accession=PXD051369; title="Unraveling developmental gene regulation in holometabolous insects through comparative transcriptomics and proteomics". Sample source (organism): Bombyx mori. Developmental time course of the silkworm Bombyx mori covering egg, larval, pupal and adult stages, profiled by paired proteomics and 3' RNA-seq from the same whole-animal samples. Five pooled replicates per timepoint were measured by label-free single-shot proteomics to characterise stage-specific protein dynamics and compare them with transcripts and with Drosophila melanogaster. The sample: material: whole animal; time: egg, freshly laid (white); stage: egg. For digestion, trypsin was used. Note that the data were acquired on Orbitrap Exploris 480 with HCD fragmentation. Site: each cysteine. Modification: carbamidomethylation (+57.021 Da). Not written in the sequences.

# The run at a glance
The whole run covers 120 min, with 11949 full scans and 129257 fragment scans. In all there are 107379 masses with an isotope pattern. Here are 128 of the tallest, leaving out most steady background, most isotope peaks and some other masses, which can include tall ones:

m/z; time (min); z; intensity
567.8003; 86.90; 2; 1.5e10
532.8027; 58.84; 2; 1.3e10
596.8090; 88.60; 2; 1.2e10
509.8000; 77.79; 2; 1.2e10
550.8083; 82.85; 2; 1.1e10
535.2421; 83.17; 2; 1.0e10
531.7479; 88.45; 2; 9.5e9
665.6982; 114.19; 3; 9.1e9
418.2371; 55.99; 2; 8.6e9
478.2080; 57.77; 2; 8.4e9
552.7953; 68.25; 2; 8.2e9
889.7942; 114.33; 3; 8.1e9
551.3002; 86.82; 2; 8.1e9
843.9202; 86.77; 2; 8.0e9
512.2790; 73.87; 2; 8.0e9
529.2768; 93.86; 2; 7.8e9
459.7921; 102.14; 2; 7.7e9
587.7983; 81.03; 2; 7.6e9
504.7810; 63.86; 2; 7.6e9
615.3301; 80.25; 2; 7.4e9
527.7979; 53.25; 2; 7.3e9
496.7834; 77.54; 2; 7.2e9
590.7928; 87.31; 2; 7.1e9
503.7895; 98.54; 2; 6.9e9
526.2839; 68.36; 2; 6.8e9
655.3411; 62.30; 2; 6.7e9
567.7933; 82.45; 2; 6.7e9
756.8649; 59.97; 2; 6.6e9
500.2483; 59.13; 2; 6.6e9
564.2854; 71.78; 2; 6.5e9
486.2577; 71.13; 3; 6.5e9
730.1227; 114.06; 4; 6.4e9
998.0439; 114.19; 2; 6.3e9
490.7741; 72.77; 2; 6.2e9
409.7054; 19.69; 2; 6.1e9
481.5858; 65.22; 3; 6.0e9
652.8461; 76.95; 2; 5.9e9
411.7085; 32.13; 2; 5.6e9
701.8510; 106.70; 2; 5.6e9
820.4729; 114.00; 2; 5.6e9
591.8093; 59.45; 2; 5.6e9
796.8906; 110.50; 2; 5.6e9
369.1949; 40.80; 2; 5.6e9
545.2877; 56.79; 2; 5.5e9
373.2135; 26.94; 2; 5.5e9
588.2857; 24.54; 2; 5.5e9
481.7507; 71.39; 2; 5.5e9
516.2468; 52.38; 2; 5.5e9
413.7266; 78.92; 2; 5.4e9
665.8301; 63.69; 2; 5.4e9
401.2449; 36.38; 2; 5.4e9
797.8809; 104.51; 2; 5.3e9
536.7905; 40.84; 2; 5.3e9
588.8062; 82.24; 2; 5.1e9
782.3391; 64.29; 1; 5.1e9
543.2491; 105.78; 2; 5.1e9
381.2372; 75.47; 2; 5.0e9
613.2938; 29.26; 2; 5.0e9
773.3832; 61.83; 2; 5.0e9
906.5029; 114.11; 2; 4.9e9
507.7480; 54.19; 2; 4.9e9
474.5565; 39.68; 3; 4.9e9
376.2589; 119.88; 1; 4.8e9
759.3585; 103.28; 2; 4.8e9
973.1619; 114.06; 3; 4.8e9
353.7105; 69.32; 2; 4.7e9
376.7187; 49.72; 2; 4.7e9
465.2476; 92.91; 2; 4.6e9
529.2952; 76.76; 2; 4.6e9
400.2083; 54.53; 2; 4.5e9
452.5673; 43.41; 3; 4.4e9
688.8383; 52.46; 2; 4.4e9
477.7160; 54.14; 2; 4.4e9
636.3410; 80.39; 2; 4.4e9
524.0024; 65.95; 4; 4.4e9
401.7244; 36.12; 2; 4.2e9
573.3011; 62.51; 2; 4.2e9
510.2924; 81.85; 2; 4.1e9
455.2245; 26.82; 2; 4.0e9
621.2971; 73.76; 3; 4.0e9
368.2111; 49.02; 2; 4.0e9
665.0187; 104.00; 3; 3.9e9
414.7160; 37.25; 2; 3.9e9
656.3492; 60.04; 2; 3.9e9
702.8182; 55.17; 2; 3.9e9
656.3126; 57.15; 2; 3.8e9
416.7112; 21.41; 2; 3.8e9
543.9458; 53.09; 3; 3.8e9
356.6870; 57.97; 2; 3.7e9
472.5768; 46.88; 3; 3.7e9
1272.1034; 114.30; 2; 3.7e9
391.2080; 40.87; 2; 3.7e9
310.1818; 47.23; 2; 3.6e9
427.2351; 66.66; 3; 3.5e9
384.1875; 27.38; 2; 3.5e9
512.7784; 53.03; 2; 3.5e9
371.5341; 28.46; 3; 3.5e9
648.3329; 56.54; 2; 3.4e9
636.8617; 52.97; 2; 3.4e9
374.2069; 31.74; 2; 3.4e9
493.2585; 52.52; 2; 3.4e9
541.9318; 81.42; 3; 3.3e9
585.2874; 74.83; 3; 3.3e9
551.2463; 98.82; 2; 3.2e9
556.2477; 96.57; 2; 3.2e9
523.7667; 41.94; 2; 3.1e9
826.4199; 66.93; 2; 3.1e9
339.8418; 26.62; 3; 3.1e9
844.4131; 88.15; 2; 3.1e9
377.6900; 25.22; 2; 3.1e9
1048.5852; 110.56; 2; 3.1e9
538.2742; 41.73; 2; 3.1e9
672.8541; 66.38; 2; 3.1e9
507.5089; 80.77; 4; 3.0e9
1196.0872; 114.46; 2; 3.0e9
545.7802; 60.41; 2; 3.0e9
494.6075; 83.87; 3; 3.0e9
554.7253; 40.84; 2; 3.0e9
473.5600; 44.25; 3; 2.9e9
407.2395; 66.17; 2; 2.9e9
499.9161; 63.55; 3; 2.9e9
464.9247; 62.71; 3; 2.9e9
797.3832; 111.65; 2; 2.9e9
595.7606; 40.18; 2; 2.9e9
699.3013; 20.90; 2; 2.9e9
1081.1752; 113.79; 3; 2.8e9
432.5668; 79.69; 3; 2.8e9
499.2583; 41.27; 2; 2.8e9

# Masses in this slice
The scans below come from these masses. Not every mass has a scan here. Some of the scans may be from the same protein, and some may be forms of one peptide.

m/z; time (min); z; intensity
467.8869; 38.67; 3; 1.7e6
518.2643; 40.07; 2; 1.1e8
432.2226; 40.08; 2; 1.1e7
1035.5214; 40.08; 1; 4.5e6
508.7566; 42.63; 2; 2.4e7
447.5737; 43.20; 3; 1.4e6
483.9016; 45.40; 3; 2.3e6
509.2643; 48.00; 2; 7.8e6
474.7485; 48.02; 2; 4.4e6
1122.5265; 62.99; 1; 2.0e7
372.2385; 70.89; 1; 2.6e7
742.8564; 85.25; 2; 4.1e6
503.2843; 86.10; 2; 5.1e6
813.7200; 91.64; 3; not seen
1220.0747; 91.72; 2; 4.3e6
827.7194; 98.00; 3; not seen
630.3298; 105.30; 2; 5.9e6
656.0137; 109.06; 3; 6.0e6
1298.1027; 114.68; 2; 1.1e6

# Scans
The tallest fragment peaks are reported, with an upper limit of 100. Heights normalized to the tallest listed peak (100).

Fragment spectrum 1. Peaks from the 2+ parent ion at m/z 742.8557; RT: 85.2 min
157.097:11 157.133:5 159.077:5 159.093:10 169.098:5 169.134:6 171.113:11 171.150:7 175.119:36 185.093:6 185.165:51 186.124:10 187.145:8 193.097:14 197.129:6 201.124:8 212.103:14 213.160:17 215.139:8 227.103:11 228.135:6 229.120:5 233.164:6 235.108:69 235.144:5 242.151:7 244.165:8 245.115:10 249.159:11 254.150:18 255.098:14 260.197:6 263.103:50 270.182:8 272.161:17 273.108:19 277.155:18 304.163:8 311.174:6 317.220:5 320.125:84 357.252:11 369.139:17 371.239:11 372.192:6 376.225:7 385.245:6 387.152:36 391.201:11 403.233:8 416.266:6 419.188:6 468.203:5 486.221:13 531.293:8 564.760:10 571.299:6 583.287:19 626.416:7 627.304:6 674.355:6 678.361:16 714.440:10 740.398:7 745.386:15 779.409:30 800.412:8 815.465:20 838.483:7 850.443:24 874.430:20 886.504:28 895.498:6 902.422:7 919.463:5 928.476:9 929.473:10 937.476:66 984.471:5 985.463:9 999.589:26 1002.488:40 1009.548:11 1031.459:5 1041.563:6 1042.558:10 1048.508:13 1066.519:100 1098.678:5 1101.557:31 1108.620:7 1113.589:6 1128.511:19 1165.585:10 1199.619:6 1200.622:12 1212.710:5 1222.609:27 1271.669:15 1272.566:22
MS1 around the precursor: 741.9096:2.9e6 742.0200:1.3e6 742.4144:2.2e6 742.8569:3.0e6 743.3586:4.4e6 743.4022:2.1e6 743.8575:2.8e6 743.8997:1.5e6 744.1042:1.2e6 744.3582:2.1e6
Ranked matches:
1. DFGVESATFQVER [99%]
Fragment assignments: 175.119 is y(1), 304.163 is y(2), 403.233 is y(3), 531.293 is y(4), 678.361 is y(5), 779.409 is y(6), 850.443 is y(7), 937.476 is y(8), 1066.519 is y(9), 1165.585 is y(10), 1222.609 is y(11), 263.103 is b(2), 320.125 is b(3), 919.463 is y(8)-H2O, 1048.508 is y(9)-H2O, 235.108 is a(2)
Likely co-fragmented peptide: ITGLVQEAEEAGIR (2+), giving 215.139 is b(2), 272.161 is b(3), 385.245 is b(4), 745.386 is y(7), 874.430 is y(8), 1002.488 is y(9), 1101.557 is y(10), 1271.669 is y(12)

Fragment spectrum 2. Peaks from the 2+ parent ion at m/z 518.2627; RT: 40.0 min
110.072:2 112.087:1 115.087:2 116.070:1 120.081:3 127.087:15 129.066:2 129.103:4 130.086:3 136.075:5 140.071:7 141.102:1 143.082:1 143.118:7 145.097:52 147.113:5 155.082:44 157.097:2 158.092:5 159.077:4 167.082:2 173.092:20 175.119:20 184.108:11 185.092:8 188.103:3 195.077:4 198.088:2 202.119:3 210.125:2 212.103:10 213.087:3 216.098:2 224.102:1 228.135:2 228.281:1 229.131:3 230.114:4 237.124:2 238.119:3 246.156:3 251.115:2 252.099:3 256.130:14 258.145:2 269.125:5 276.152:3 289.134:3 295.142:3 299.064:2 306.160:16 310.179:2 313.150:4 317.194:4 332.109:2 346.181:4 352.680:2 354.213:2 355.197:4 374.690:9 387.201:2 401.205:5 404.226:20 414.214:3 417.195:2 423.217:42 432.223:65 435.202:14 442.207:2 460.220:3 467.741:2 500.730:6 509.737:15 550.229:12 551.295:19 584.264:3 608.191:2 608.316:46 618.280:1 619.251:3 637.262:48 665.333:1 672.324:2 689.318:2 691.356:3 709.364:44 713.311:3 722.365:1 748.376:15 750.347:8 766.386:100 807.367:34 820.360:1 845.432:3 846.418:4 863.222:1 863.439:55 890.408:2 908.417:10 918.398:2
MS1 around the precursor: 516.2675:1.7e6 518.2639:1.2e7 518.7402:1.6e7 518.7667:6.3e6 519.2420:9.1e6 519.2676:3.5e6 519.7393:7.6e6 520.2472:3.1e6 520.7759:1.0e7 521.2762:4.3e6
Ranked matches:
1. TAPGTGFSAAR [99%]
Fragment assignments: 175.119 is y(1), 246.156 is y(2), 317.194 is y(3), 404.226 is y(4), 551.295 is y(5), 276.152 is y(5) 2+, 608.316 is y(6), 709.364 is y(7), 766.386 is y(8), 863.439 is y(9), 432.223 is y(9) 2+, 467.741 is y(10) 2+, 173.092 is b(2), 158.092 is y(1)-NH3, 229.131 is y(2)-NH3, 387.201 is y(4)-NH3, 691.356 is y(7)-H2O, 346.181 is y(7)-H2O 2+, 748.376 is y(8)-H2O, 374.690 is y(8)-H2O 2+, 845.432 is y(9)-H2O, 846.418 is y(9)-NH3, 423.217 is y(9)-H2O 2+, 155.082 is b(2)-H2O, 145.097 is a(2), 115.087 is int AA-CO, 143.082 is int AA, 159.077 is int GT, 198.088 is int GTG-H2O, 216.098 is int GTG, 238.119 is int PGT-H2O, 256.130 is int PGT, 313.150 is int PGTG, 460.220 is int PGTGF, 112.087 is imm(R-NH3), 120.081 is imm(F)
Likely co-fragmented peptide: QTGLSDEMR (2+), giving 230.114 is b(2), 306.160 is y(2), 435.202 is y(3), 550.229 is y(4), 637.262 is y(5), 750.347 is y(6), 807.367 is y(7), 908.417 is y(8)

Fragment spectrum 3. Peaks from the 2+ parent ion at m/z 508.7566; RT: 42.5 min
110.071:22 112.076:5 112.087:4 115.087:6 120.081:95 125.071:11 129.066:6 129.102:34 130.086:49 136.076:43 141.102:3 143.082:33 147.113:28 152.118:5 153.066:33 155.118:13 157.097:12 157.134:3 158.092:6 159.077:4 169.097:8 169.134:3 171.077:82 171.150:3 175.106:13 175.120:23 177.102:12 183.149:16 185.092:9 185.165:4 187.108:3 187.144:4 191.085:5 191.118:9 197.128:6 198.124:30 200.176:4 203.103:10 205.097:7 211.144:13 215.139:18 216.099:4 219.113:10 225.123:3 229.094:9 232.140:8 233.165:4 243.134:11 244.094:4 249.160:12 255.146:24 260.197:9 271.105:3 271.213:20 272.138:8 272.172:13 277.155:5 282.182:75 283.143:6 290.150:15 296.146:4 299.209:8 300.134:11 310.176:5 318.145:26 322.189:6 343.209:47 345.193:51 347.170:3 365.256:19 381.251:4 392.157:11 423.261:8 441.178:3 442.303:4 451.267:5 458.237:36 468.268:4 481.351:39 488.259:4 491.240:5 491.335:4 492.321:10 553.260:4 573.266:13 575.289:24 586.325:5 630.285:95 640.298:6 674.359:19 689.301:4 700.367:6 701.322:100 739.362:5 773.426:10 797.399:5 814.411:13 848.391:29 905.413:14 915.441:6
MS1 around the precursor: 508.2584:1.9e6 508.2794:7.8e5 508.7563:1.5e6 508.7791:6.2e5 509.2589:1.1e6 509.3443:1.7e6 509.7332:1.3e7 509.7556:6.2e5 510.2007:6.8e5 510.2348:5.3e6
Ranked matches:
1. TTNNYYLK [90%]
Fragment assignments: 147.113 is y(1), 260.197 is y(2), 423.261 is y(3), 586.325 is y(4), 700.367 is y(5), 814.411 is y(6), 458.237 is y(7) 2+, 203.103 is b(2), 129.102 is y(1)-H2O, 130.086 is y(1)-NH3, 185.092 is b(2)-H2O, 175.106 is a(2), 136.076 is imm(Y)

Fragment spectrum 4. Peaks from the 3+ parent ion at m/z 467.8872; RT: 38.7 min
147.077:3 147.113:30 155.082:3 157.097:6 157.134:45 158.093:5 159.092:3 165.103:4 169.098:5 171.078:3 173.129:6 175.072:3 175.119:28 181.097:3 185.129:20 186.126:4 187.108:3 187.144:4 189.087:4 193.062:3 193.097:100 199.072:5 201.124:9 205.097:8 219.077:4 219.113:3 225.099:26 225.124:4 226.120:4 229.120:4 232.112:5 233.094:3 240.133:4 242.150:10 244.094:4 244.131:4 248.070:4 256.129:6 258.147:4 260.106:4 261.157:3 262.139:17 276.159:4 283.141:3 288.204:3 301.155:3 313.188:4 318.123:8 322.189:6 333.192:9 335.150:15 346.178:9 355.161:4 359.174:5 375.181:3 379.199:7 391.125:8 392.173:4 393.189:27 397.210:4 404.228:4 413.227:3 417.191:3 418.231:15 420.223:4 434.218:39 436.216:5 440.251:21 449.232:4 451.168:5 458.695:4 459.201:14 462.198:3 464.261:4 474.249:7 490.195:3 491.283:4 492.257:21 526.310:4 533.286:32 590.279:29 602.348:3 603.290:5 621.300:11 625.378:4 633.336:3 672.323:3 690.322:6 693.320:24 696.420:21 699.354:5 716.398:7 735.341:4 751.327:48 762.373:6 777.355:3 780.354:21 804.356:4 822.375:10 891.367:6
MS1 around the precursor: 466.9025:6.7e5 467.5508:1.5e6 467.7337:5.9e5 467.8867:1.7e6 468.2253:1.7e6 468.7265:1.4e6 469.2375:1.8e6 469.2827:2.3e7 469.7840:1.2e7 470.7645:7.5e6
Ranked matches:
1. HSPAVESCVVCR with an M+1 precursor [99%]
Fragment assignments: 175.119 is y(1), 335.150 is y(2), 434.218 is y(3), 533.286 is y(4), 693.320 is y(5), 780.354 is y(6), 225.099 is b(2), 393.189 is b(4), 492.257 is b(5), 621.300 is b(6), 158.093 is y(1)-NH3, 318.123 is y(2)-NH3, 417.191 is y(3)-NH3, 375.181 is b(4)-H2O, 474.249 is b(5)-H2O, 603.290 is b(6)-H2O, 690.322 is b(7)-H2O, 464.261 is a(5), 256.129 is int SPA, 359.174 is int CVV, 397.210 is int PAVE

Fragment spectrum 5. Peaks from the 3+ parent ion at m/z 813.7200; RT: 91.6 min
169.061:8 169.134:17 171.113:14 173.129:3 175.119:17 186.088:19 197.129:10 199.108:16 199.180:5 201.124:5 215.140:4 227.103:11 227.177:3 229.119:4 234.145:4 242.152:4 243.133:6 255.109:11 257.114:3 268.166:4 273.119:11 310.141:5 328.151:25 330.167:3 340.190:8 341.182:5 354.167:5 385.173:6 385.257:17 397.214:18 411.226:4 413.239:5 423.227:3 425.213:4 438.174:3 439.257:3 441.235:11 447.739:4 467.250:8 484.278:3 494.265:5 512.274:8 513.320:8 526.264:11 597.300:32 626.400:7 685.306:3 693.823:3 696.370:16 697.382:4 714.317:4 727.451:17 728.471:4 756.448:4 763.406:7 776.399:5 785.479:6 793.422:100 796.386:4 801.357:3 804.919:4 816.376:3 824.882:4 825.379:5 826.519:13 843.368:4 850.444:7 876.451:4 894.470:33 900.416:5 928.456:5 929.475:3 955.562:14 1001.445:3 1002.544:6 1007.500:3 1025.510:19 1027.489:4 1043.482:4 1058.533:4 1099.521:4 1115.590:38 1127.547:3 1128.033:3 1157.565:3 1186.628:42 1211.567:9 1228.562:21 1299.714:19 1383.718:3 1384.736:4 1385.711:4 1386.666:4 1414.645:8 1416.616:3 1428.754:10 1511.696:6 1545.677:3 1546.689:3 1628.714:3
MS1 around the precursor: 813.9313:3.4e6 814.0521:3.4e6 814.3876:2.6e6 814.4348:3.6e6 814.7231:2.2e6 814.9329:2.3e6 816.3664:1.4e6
Ranked matches:
1. ANSLELYHGNEWMTPVATSYR [99%]
Fragment assignments: 175.119 is y(1), 425.213 is y(3), 526.264 is y(4), 597.300 is y(5), 696.370 is y(6), 793.422 is y(7), 397.214 is y(7) 2+, 894.470 is y(8), 447.739 is y(8) 2+, 1025.510 is y(9), 1511.696 is y(13), 824.882 is y(14) 2+, 1127.547 is y(19) 2+, 186.088 is b(2), 273.119 is b(3), 928.456 is b(8), 1099.521 is b(10), 1228.562 is b(11), 1414.645 is b(12), 1545.677 is b(13), 776.399 is y(7)-NH3, 876.451 is y(8)-H2O, 1007.500 is y(9)-H2O, 816.376 is y(14)-NH3 2+, 169.061 is b(2)-NH3, 255.109 is b(3)-H2O, 1628.714 is b(14)-H2O, 169.134 is int PV-CO, 171.113 is int VA, 173.129 is int SL-CO, 197.129 is int PV, 201.124 is int SL, 215.140 is int LE-CO, 243.133 is int LE, 268.166 is int PVA, 330.167 is int SLE, 438.174 is int HGNE, 825.379 is y(14) 2+ M+1, 1546.689 is b(13) M+1
Likely co-fragmented peptide: TPELACEVTLQPLR (2+), giving 199.108 is b(2), 328.151 is b(3), 385.257 is y(3), 441.235 is b(4), 512.274 is b(5), 626.400 is y(5), 727.451 is y(6), 826.519 is y(7), 900.416 is b(8), 955.562 is y(8), 1115.590 is y(9), 1186.628 is y(10), 1299.714 is y(11), 1428.754 is y(12)

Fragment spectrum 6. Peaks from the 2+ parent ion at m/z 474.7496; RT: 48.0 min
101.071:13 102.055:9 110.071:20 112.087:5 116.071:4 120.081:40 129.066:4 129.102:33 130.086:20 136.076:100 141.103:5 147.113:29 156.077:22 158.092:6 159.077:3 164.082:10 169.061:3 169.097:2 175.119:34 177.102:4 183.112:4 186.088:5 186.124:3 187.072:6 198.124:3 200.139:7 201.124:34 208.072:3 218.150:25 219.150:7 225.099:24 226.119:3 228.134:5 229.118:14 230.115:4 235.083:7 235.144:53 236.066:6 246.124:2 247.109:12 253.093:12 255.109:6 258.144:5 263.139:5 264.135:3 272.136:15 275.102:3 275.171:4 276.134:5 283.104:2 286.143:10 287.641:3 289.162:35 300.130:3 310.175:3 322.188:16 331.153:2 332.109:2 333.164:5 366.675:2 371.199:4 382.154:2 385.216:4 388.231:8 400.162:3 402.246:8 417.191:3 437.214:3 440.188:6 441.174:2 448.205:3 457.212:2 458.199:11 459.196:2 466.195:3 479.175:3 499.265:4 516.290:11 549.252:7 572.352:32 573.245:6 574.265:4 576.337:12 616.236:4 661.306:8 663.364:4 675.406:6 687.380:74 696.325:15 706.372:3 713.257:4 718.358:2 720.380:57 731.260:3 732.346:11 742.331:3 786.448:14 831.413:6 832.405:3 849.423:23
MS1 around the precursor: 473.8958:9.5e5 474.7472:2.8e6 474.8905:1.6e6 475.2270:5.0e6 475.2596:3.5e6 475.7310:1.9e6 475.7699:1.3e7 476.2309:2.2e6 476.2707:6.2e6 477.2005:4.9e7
Ranked matches:
1. VEGFQVNR [99%]
Fragment assignments: 175.119 is y(1), 289.162 is y(2), 388.231 is y(3), 516.290 is y(4), 663.364 is y(5), 720.380 is y(6), 849.423 is y(7), 229.118 is b(2), 286.143 is b(3), 158.092 is y(1)-NH3, 272.136 is y(2)-NH3, 499.265 is y(4)-NH3, 831.413 is y(7)-H2O, 201.124 is a(2), 258.144 is a(3), 101.071 is imm(Q), 102.055 is imm(E), 112.087 is imm(R-NH3), 120.081 is imm(F)

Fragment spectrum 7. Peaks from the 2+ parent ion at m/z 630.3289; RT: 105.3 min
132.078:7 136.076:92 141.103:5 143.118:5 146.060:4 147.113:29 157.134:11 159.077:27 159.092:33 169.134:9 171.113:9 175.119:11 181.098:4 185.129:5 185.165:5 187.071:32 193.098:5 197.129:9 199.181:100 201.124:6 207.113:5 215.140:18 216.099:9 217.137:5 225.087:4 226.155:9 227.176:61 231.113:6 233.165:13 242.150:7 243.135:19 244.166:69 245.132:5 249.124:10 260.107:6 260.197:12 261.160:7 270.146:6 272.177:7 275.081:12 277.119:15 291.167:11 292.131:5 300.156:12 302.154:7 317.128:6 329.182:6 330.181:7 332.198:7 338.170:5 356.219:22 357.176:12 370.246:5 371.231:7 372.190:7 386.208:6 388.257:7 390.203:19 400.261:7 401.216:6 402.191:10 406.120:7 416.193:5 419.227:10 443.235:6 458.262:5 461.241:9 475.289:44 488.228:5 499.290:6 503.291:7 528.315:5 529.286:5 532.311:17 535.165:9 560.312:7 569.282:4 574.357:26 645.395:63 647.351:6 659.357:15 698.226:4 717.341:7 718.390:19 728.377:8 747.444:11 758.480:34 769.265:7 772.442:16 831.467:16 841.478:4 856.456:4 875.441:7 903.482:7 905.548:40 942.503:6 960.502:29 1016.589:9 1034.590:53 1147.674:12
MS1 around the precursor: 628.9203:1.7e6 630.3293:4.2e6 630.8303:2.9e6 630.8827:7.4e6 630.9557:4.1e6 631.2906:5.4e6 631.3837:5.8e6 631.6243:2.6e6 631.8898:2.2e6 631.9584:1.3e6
Ranked matches:
1. DALGMLMQGVPK [99%]
Fragment assignments: 147.113 is y(1), 244.166 is y(2), 528.315 is y(5), 659.357 is y(6), 330.181 is y(6) 2+, 772.442 is y(7), 903.482 is y(8), 960.502 is y(9), 187.071 is b(2), 300.156 is b(3), 357.176 is b(4), 226.155 is y(2)-H2O, 159.077 is a(2), 329.182 is a(4)
Likely co-fragmented peptide: ILEFIAVSQLK (2+), giving 227.176 is b(2), 260.197 is y(2), 356.219 is b(3), 388.257 is y(3), 475.289 is y(4), 503.291 is b(4), 574.357 is y(5), 645.395 is y(6), 758.480 is y(7), 905.548 is y(8), 1034.590 is y(9), 1147.674 is y(10)

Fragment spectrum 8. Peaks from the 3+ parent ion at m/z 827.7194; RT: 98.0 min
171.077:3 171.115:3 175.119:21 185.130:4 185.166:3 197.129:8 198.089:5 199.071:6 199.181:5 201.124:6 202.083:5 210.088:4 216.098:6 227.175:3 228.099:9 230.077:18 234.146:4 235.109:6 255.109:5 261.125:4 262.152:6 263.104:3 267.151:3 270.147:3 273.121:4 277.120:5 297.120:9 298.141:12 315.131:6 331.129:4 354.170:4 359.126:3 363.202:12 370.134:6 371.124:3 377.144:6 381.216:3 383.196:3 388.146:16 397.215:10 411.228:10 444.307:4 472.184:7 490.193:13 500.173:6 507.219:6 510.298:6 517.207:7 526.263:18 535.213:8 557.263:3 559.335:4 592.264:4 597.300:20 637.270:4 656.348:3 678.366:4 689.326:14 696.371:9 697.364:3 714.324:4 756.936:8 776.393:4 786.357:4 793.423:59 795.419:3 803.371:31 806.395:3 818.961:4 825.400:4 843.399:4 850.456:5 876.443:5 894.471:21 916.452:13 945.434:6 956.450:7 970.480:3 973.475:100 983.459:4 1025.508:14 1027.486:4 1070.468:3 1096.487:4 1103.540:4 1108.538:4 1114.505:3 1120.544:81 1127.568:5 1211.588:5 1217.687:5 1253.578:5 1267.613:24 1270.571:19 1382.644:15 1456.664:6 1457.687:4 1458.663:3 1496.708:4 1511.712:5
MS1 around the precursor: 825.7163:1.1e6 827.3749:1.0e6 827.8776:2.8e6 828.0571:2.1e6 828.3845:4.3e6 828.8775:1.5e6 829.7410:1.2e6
Against scan 5, this peptide measures about 42.00 Da heavier. Recurring here: that scan's y(4), y(5), y(6), y(7), y(7) 2+, y(8), y(9) and y(13). Moved by the same mass: that scan's b(11) to 1270.571, b(12) to 1456.664.
Ranked matches:
1. [Acetyl]-ANSLELYHGNEWMTPVATSYR [85%]
2. something unlisted [15%]
Fragment assignments: 175.119 is y(1), 526.263 is y(4), 597.300 is y(5), 696.371 is y(6), 793.423 is y(7), 397.215 is y(7) 2+, 894.471 is y(8), 1025.508 is y(9), 1211.588 is y(10), 1511.712 is y(13), 228.099 is b(2), 315.131 is b(3), 557.263 is b(5), 1027.486 is b(9), 1270.571 is b(11), 1456.664 is b(12), 678.366 is y(6)-H2O, 776.393 is y(7)-NH3, 210.088 is b(2)-H2O, 297.120 is b(3)-H2O

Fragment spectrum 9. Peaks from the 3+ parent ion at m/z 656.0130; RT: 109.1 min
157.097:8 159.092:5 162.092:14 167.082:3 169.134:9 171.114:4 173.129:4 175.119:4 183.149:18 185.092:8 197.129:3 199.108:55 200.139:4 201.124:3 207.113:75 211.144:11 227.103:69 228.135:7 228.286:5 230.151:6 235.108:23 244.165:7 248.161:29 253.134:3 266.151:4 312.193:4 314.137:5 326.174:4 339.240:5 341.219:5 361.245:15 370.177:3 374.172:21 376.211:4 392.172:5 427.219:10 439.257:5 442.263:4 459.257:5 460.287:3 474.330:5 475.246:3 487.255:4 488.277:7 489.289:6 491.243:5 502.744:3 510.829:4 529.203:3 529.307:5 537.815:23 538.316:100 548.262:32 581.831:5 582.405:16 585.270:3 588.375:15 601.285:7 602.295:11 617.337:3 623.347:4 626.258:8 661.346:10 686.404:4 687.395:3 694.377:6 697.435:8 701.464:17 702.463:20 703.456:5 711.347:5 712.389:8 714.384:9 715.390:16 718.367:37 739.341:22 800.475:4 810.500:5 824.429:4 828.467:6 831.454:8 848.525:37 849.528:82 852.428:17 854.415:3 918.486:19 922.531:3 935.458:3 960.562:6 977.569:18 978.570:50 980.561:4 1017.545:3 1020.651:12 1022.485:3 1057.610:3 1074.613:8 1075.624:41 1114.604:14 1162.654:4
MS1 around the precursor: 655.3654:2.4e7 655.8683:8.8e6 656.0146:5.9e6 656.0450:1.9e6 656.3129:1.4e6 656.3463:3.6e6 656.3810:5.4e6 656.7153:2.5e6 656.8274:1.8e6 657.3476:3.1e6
Ranked matches:
1. LPDFEHLPVSLGLGVCGR [99%]
Fragment assignments: 175.119 is y(1), 392.172 is y(3), 491.243 is y(4), 548.262 is y(5), 661.346 is y(6), 718.367 is y(7), 831.454 is y(8), 918.486 is y(9), 1017.545 is y(10), 1114.604 is y(11), 211.144 is b(2), 326.174 is b(3), 739.341 is b(6), 370.177 is b(6) 2+, 852.428 is b(7), 475.246 is b(8) 2+, 183.149 is a(2), 711.347 is a(6), 824.429 is a(7)
Likely co-fragmented peptide: FSPEFINILTK (2+), giving 235.108 is b(2), 248.161 is y(2), 361.245 is y(3), 474.330 is y(4), 588.375 is y(5), 848.525 is y(7), 977.569 is y(8)

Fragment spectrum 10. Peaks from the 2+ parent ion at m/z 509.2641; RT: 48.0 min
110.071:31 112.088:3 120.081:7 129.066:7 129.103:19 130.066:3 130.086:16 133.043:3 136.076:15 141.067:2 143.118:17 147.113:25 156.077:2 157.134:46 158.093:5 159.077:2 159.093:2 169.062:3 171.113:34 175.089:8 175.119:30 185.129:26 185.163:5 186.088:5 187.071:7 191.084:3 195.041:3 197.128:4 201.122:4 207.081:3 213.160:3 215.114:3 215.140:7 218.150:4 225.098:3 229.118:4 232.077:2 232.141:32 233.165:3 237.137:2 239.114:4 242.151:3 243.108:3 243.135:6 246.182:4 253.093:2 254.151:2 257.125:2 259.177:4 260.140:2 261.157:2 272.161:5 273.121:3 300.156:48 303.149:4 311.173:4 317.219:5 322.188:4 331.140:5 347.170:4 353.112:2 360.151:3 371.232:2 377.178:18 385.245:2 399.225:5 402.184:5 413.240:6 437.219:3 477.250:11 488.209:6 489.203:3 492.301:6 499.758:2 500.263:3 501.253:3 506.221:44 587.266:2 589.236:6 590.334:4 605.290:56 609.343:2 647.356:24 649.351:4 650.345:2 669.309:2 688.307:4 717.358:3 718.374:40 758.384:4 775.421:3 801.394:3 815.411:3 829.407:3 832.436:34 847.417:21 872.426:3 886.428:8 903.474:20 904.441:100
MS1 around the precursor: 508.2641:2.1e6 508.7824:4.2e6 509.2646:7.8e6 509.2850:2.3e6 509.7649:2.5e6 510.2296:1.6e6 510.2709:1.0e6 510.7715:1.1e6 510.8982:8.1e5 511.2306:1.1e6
Ranked matches:
1. IGELVESDR [99%]
Fragment assignments: 175.119 is y(1), 377.178 is y(3), 506.221 is y(4), 605.290 is y(5), 303.149 is y(5) 2+, 718.374 is y(6), 847.417 is y(7), 904.441 is y(8), 171.113 is b(2), 300.156 is b(3), 413.240 is b(4), 158.093 is y(1)-NH3, 273.121 is y(2)-NH3, 360.151 is y(3)-NH3, 488.209 is y(4)-H2O, 829.407 is y(7)-H2O, 886.428 is y(8)-H2O, 143.118 is a(2), 272.161 is a(3), 385.245 is a(4), 500.263 is parent-H2O 2+, 159.077 is int GE-CO, 169.062 is int GE-H2O, 187.071 is int GE, 201.122 is int VE-CO, 213.160 is int LV, 215.140 is int EL-CO, 229.118 is int VE, 243.135 is int EL, 399.225 is int GELV, 112.088 is imm(R-NH3)
Likely co-fragmented peptide: LAGQGLCAVK (2+), giving 147.113 is y(1), 185.129 is b(2), 242.151 is b(3), 246.182 is y(2), 317.219 is y(3), 477.250 is y(4), 590.334 is y(5), 647.356 is y(6), 832.436 is y(8), 903.474 is y(9)

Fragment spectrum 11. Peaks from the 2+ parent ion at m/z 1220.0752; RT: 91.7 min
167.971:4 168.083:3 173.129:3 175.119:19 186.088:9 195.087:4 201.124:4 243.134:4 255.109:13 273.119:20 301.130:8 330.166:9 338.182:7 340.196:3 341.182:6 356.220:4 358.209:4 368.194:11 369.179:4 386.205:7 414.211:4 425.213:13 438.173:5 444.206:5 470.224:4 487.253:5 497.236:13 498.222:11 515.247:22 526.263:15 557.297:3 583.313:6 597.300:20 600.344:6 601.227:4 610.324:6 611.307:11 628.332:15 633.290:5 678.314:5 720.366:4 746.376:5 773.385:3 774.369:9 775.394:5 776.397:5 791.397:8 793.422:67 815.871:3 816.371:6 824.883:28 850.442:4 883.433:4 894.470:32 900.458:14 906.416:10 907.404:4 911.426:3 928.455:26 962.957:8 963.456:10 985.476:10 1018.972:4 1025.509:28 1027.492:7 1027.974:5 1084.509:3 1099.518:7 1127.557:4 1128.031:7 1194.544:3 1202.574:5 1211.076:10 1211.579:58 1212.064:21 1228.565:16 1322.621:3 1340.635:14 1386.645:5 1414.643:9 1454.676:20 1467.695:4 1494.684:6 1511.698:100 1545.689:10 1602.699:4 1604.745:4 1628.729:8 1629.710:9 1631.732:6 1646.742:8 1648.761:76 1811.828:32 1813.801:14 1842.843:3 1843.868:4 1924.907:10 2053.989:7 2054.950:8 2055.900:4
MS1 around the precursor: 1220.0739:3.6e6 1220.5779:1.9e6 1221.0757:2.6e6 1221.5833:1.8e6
The same neutral mass as scan 5, at another charge and at about the same time. The peaks in common include scan 5's y(3), y(4), y(5), y(7), y(8), y(9), y(13) and y(14) 2+.
Ranked matches:
1. ANSLELYHGNEWMTPVATSYR [99%]
Fragment assignments: 175.119 is y(1), 338.182 is y(2), 425.213 is y(3), 526.263 is y(4), 597.300 is y(5), 793.422 is y(7), 894.470 is y(8), 1025.509 is y(9), 1340.635 is y(11), 1454.676 is y(12), 1511.698 is y(13), 1648.761 is y(14), 824.883 is y(14) 2+, 1811.828 is y(15), 906.416 is y(15) 2+, 1924.907 is y(16), 962.957 is y(16) 2+, 186.088 is b(2), 273.119 is b(3), 386.205 is b(4), 515.247 is b(5), 628.332 is b(6), 791.397 is b(7), 928.455 is b(8), 985.476 is b(9), 1099.518 is b(10), 1228.565 is b(11), 1414.643 is b(12), 1545.689 is b(13), 1646.742 is b(14), 1842.843 is b(16), 776.397 is y(7)-NH3, 1322.621 is y(11)-H2O, 1494.684 is y(13)-NH3, 1631.732 is y(14)-NH3, 815.871 is y(14)-H2O 2+, 816.371 is y(14)-NH3 2+, 1018.972 is y(17)-NH3 2+, 255.109 is b(3)-H2O, 368.194 is b(4)-H2O, 369.179 is b(4)-NH3, 497.236 is b(5)-H2O, 498.222 is b(5)-NH3, 610.324 is b(6)-H2O, 611.307 is b(6)-NH3, 773.385 is b(7)-H2O, 774.369 is b(7)-NH3, 911.426 is b(8)-NH3, 1628.729 is b(14)-H2O, 1629.710 is b(14)-NH3, 358.209 is a(4), 487.253 is a(5), 900.458 is a(8), 1386.645 is a(12), 1211.076 is parent-H2O 2+, 173.129 is int SL-CO, 195.087 is int HG, 201.124 is int SL, 243.134 is int LE, 301.130 is int YH, 330.166 is int SLE, 356.220 is int LEL, 438.173 is int HGNE, 963.456 is y(16) 2+ M+1

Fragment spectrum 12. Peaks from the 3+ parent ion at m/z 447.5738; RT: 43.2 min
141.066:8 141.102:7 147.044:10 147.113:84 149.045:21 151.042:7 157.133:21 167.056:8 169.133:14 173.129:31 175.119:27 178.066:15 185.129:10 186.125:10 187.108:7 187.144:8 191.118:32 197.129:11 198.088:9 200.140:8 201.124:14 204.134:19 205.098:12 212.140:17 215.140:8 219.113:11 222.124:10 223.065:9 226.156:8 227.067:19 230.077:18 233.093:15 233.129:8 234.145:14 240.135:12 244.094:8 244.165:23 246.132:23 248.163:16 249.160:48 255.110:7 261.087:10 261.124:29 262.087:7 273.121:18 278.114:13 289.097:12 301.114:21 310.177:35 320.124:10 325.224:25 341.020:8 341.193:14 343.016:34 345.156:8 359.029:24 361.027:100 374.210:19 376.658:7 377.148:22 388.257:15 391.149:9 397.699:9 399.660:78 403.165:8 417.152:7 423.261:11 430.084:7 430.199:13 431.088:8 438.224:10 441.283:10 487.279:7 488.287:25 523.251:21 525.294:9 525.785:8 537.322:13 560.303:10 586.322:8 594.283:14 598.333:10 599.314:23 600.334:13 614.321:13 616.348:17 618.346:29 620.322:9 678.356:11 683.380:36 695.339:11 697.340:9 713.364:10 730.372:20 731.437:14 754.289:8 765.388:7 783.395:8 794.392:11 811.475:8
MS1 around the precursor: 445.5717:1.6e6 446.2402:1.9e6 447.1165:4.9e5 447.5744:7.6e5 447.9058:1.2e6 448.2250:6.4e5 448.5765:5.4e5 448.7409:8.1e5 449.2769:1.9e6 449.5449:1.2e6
Ranked matches:
1. LCQQKPYLYK [90%]
Fragment assignments: 147.113 is y(1), 310.177 is y(2), 423.261 is y(3), 586.322 is y(4), 683.380 is y(5), 811.475 is y(6), 614.321 is y(9) 2+, 525.785 is y(8)-NH3 2+, 246.132 is a(2)

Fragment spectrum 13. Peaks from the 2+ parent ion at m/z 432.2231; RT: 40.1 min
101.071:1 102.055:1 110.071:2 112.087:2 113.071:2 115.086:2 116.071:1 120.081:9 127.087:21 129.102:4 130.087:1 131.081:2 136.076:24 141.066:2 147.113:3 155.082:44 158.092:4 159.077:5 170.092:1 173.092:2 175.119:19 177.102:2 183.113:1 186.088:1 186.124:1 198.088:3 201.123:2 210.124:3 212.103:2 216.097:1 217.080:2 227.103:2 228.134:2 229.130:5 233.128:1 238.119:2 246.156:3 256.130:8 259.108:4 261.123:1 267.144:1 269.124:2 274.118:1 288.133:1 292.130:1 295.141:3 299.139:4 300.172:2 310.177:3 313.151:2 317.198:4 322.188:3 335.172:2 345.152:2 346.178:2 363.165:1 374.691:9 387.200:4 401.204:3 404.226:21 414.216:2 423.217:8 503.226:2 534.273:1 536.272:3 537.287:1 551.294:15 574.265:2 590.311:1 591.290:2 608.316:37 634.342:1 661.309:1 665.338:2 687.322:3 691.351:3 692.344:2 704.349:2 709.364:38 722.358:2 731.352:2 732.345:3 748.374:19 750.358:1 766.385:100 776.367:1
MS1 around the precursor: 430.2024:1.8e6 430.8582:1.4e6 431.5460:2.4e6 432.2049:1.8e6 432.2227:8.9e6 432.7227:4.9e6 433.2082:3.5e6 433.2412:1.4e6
Relative to scan 2, this peptide measures about 172.08 Da lighter. The two peak together, so the shorter may have broken off the longer in the ion source. Shared peaks include scan 2's y(1), y(2), y(3), y(4), y(5), y(6), y(7) and y(8).
Ranked matches:
1. PGTGFSAAR [99%]
Fragment assignments: 175.119 is y(1), 246.156 is y(2), 317.198 is y(3), 404.226 is y(4), 551.294 is y(5), 608.316 is y(6), 709.364 is y(7), 766.385 is y(8), 155.082 is b(2), 256.130 is b(3), 313.151 is b(4), 158.092 is y(1)-NH3, 229.130 is y(2)-NH3, 387.200 is y(4)-NH3, 534.273 is y(5)-NH3, 267.144 is y(5)-H2O 2+, 590.311 is y(6)-H2O, 591.290 is y(6)-NH3, 691.351 is y(7)-H2O, 346.178 is y(7)-H2O 2+, 748.374 is y(8)-H2O, 374.691 is y(8)-H2O 2+, 238.119 is b(3)-H2O, 295.141 is b(4)-H2O, 127.087 is a(2), 228.134 is a(3), 423.217 is parent-H2O 2+, 131.081 is int GT-CO, 141.066 is int GT-H2O, 159.077 is int GT, 198.088 is int GTG-H2O, 216.097 is int GTG, 274.118 is int GFS-H2O, 292.130 is int GFS, 363.165 is int GTGF, 112.087 is imm(R-NH3), 120.081 is imm(F)

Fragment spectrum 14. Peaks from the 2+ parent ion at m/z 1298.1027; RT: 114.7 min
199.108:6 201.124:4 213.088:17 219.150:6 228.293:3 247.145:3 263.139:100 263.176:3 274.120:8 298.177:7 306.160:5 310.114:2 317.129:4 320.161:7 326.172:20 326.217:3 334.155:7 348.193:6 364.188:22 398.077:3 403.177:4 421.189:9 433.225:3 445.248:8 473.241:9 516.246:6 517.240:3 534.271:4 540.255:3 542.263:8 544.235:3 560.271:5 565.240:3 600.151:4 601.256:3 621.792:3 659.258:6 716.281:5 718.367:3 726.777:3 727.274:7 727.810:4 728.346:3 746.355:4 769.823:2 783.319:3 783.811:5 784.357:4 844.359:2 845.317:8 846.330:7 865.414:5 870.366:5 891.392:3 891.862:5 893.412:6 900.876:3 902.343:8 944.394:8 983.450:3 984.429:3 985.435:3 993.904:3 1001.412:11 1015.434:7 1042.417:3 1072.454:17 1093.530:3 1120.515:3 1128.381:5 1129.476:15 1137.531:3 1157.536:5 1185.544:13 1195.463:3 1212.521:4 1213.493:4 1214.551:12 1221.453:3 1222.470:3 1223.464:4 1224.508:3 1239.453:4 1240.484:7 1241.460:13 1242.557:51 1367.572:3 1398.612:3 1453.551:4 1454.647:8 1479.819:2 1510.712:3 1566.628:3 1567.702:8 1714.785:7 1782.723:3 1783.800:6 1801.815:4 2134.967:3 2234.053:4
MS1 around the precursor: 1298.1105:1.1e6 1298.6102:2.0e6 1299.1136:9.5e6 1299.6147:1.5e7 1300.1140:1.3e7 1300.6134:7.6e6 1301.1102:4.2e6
Ranked matches: no reliable match

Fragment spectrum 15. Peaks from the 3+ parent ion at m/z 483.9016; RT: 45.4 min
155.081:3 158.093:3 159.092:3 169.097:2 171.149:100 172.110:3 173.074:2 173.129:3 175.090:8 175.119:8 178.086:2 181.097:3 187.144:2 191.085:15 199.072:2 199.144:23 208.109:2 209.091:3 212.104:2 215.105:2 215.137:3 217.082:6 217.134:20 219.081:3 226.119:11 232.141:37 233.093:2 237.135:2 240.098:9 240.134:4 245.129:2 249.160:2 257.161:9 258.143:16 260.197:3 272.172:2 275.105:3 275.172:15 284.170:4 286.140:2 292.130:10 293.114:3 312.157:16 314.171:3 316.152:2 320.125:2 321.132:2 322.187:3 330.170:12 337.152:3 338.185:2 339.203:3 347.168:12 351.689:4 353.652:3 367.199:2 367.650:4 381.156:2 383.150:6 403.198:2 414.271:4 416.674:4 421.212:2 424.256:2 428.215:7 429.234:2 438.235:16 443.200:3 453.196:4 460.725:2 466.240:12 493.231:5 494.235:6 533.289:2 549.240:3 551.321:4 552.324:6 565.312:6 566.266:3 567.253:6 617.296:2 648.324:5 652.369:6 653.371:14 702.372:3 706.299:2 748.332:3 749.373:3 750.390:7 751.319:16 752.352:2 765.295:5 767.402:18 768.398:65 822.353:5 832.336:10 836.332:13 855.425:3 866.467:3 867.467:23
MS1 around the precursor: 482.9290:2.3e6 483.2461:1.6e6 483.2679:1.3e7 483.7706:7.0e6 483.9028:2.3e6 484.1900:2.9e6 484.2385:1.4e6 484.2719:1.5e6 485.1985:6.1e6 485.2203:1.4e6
Ranked matches:
1. RPPDVHMSYGYK [90%]
Fragment assignments: 367.199 is y(3), 617.296 is y(5), 748.332 is y(6), 443.200 is y(7) 2+, 466.240 is b(4), 565.312 is b(5), 702.372 is b(6), 351.689 is b(6) 2+, 460.725 is b(8) 2+, 237.135 is b(2)-NH3

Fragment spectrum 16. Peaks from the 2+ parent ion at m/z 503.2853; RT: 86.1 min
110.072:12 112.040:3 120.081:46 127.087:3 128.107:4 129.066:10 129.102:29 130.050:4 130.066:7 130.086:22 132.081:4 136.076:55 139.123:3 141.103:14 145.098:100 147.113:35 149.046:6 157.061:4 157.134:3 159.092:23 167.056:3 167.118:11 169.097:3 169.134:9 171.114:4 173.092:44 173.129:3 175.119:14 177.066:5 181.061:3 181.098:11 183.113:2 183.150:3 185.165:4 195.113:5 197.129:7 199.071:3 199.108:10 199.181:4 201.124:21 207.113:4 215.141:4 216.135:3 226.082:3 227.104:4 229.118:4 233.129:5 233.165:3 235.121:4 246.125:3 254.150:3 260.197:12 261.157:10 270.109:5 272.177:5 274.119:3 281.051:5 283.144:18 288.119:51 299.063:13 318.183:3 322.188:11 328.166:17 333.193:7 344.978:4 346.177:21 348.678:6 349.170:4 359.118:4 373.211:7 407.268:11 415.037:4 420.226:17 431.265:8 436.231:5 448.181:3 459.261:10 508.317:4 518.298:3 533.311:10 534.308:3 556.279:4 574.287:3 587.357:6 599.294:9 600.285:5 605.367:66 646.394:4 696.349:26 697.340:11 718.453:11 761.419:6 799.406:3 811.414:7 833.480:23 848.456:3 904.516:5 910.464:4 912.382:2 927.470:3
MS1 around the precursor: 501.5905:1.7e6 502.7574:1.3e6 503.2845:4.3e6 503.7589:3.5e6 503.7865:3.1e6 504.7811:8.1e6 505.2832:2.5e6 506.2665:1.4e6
Ranked matches:
1. TADIPTFLK [99%]
Fragment assignments: 147.113 is y(1), 260.197 is y(2), 407.268 is y(3), 508.317 is y(4), 605.367 is y(5), 718.453 is y(6), 833.480 is y(7), 904.516 is y(8), 173.092 is b(2), 288.119 is b(3), 129.102 is y(1)-H2O, 130.086 is y(1)-NH3, 587.357 is y(5)-H2O, 270.109 is b(3)-H2O, 145.098 is a(2), 171.114 is int PT-CO, 181.098 is int PT-H2O, 199.108 is int PT, 201.124 is int DI-CO, 229.118 is int DI, 328.166 is int PTF-H2O, 346.177 is int PTF, 459.261 is int IPTF, 120.081 is imm(F)

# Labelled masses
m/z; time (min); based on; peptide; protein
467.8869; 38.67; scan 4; HSPAVESCVVCR with an M+1 precursor; Zinc transporter 2-like (A0A8R2AIB9)
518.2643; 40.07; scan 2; TAPGTGFSAAR; Lysosome-associated membrane glycoprotein 5 (A0A8R2QUK7)
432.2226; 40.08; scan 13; PGTGFSAAR; Lysosome-associated membrane glycoprotein 5 (A0A8R2QUK7)
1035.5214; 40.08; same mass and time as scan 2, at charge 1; TAPGTGFSAAR; Lysosome-associated membrane glycoprotein 5 (A0A8R2QUK7)
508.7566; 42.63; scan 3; TTNNYYLK; Lysosome-associated membrane glycoprotein 5 (A0A8R2QUK7)
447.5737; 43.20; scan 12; LCQQKPYLYK; Prostaglandin reductase 1 (A0A8R1WKI9)
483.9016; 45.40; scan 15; RPPDVHMSYGYK; Zinc transporter 2-like (A0A8R2AIB9)
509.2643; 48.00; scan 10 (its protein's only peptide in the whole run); IGELVESDR; Cytochrome b5 (A0A8R2API1) (rests on one peptide)
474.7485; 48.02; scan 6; VEGFQVNR; Prostaglandin reductase 1 (A0A8R1WKI9)
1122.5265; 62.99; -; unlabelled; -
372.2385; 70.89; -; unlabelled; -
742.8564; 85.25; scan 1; DFGVESATFQVER; Zinc transporter 2-like (A0A8R2AIB9)
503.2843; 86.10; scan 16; TADIPTFLK; Prostaglandin reductase 1 (A0A8R1WKI9)
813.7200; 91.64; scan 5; ANSLELYHGNEWMTPVATSYR; Lysosome-associated membrane glycoprotein 5 (A0A8R2QUK7)
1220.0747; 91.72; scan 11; ANSLELYHGNEWMTPVATSYR; Lysosome-associated membrane glycoprotein 5 (A0A8R2QUK7)
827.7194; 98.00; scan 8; [Acetyl]-ANSLELYHGNEWMTPVATSYR; Lysosome-associated membrane glycoprotein 5 (A0A8R2QUK7)
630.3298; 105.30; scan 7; DALGMLMQGVPK; Zinc transporter 2-like (A0A8R2AIB9)
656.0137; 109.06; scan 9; LPDFEHLPVSLGLGVCGR; Prostaglandin reductase 1 (A0A8R1WKI9)
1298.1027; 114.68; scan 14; unlabelled; -

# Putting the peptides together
- Scans 1, 4, 7 and 15: 4 peptides of Zinc transporter 2-like (A0A8R2AIB9). These scans cover residues 127-138, 320-331 and 391-415 of its 422 residues.
- Scans 2, 3, 5, 8, 11 and 13: 4 peptides of Lysosome-associated membrane glycoprotein 5 (A0A8R2QUK7). These scans cover residues 219-226, 243-263 and 294-304 of its 349 residues.
- Scans 6, 9, 12 and 16: 4 peptides of Prostaglandin reductase 1 (101737085, A0A8R1WKI9). These scans cover residues 103-130, 202-210 and 275-282 of its 337 residues.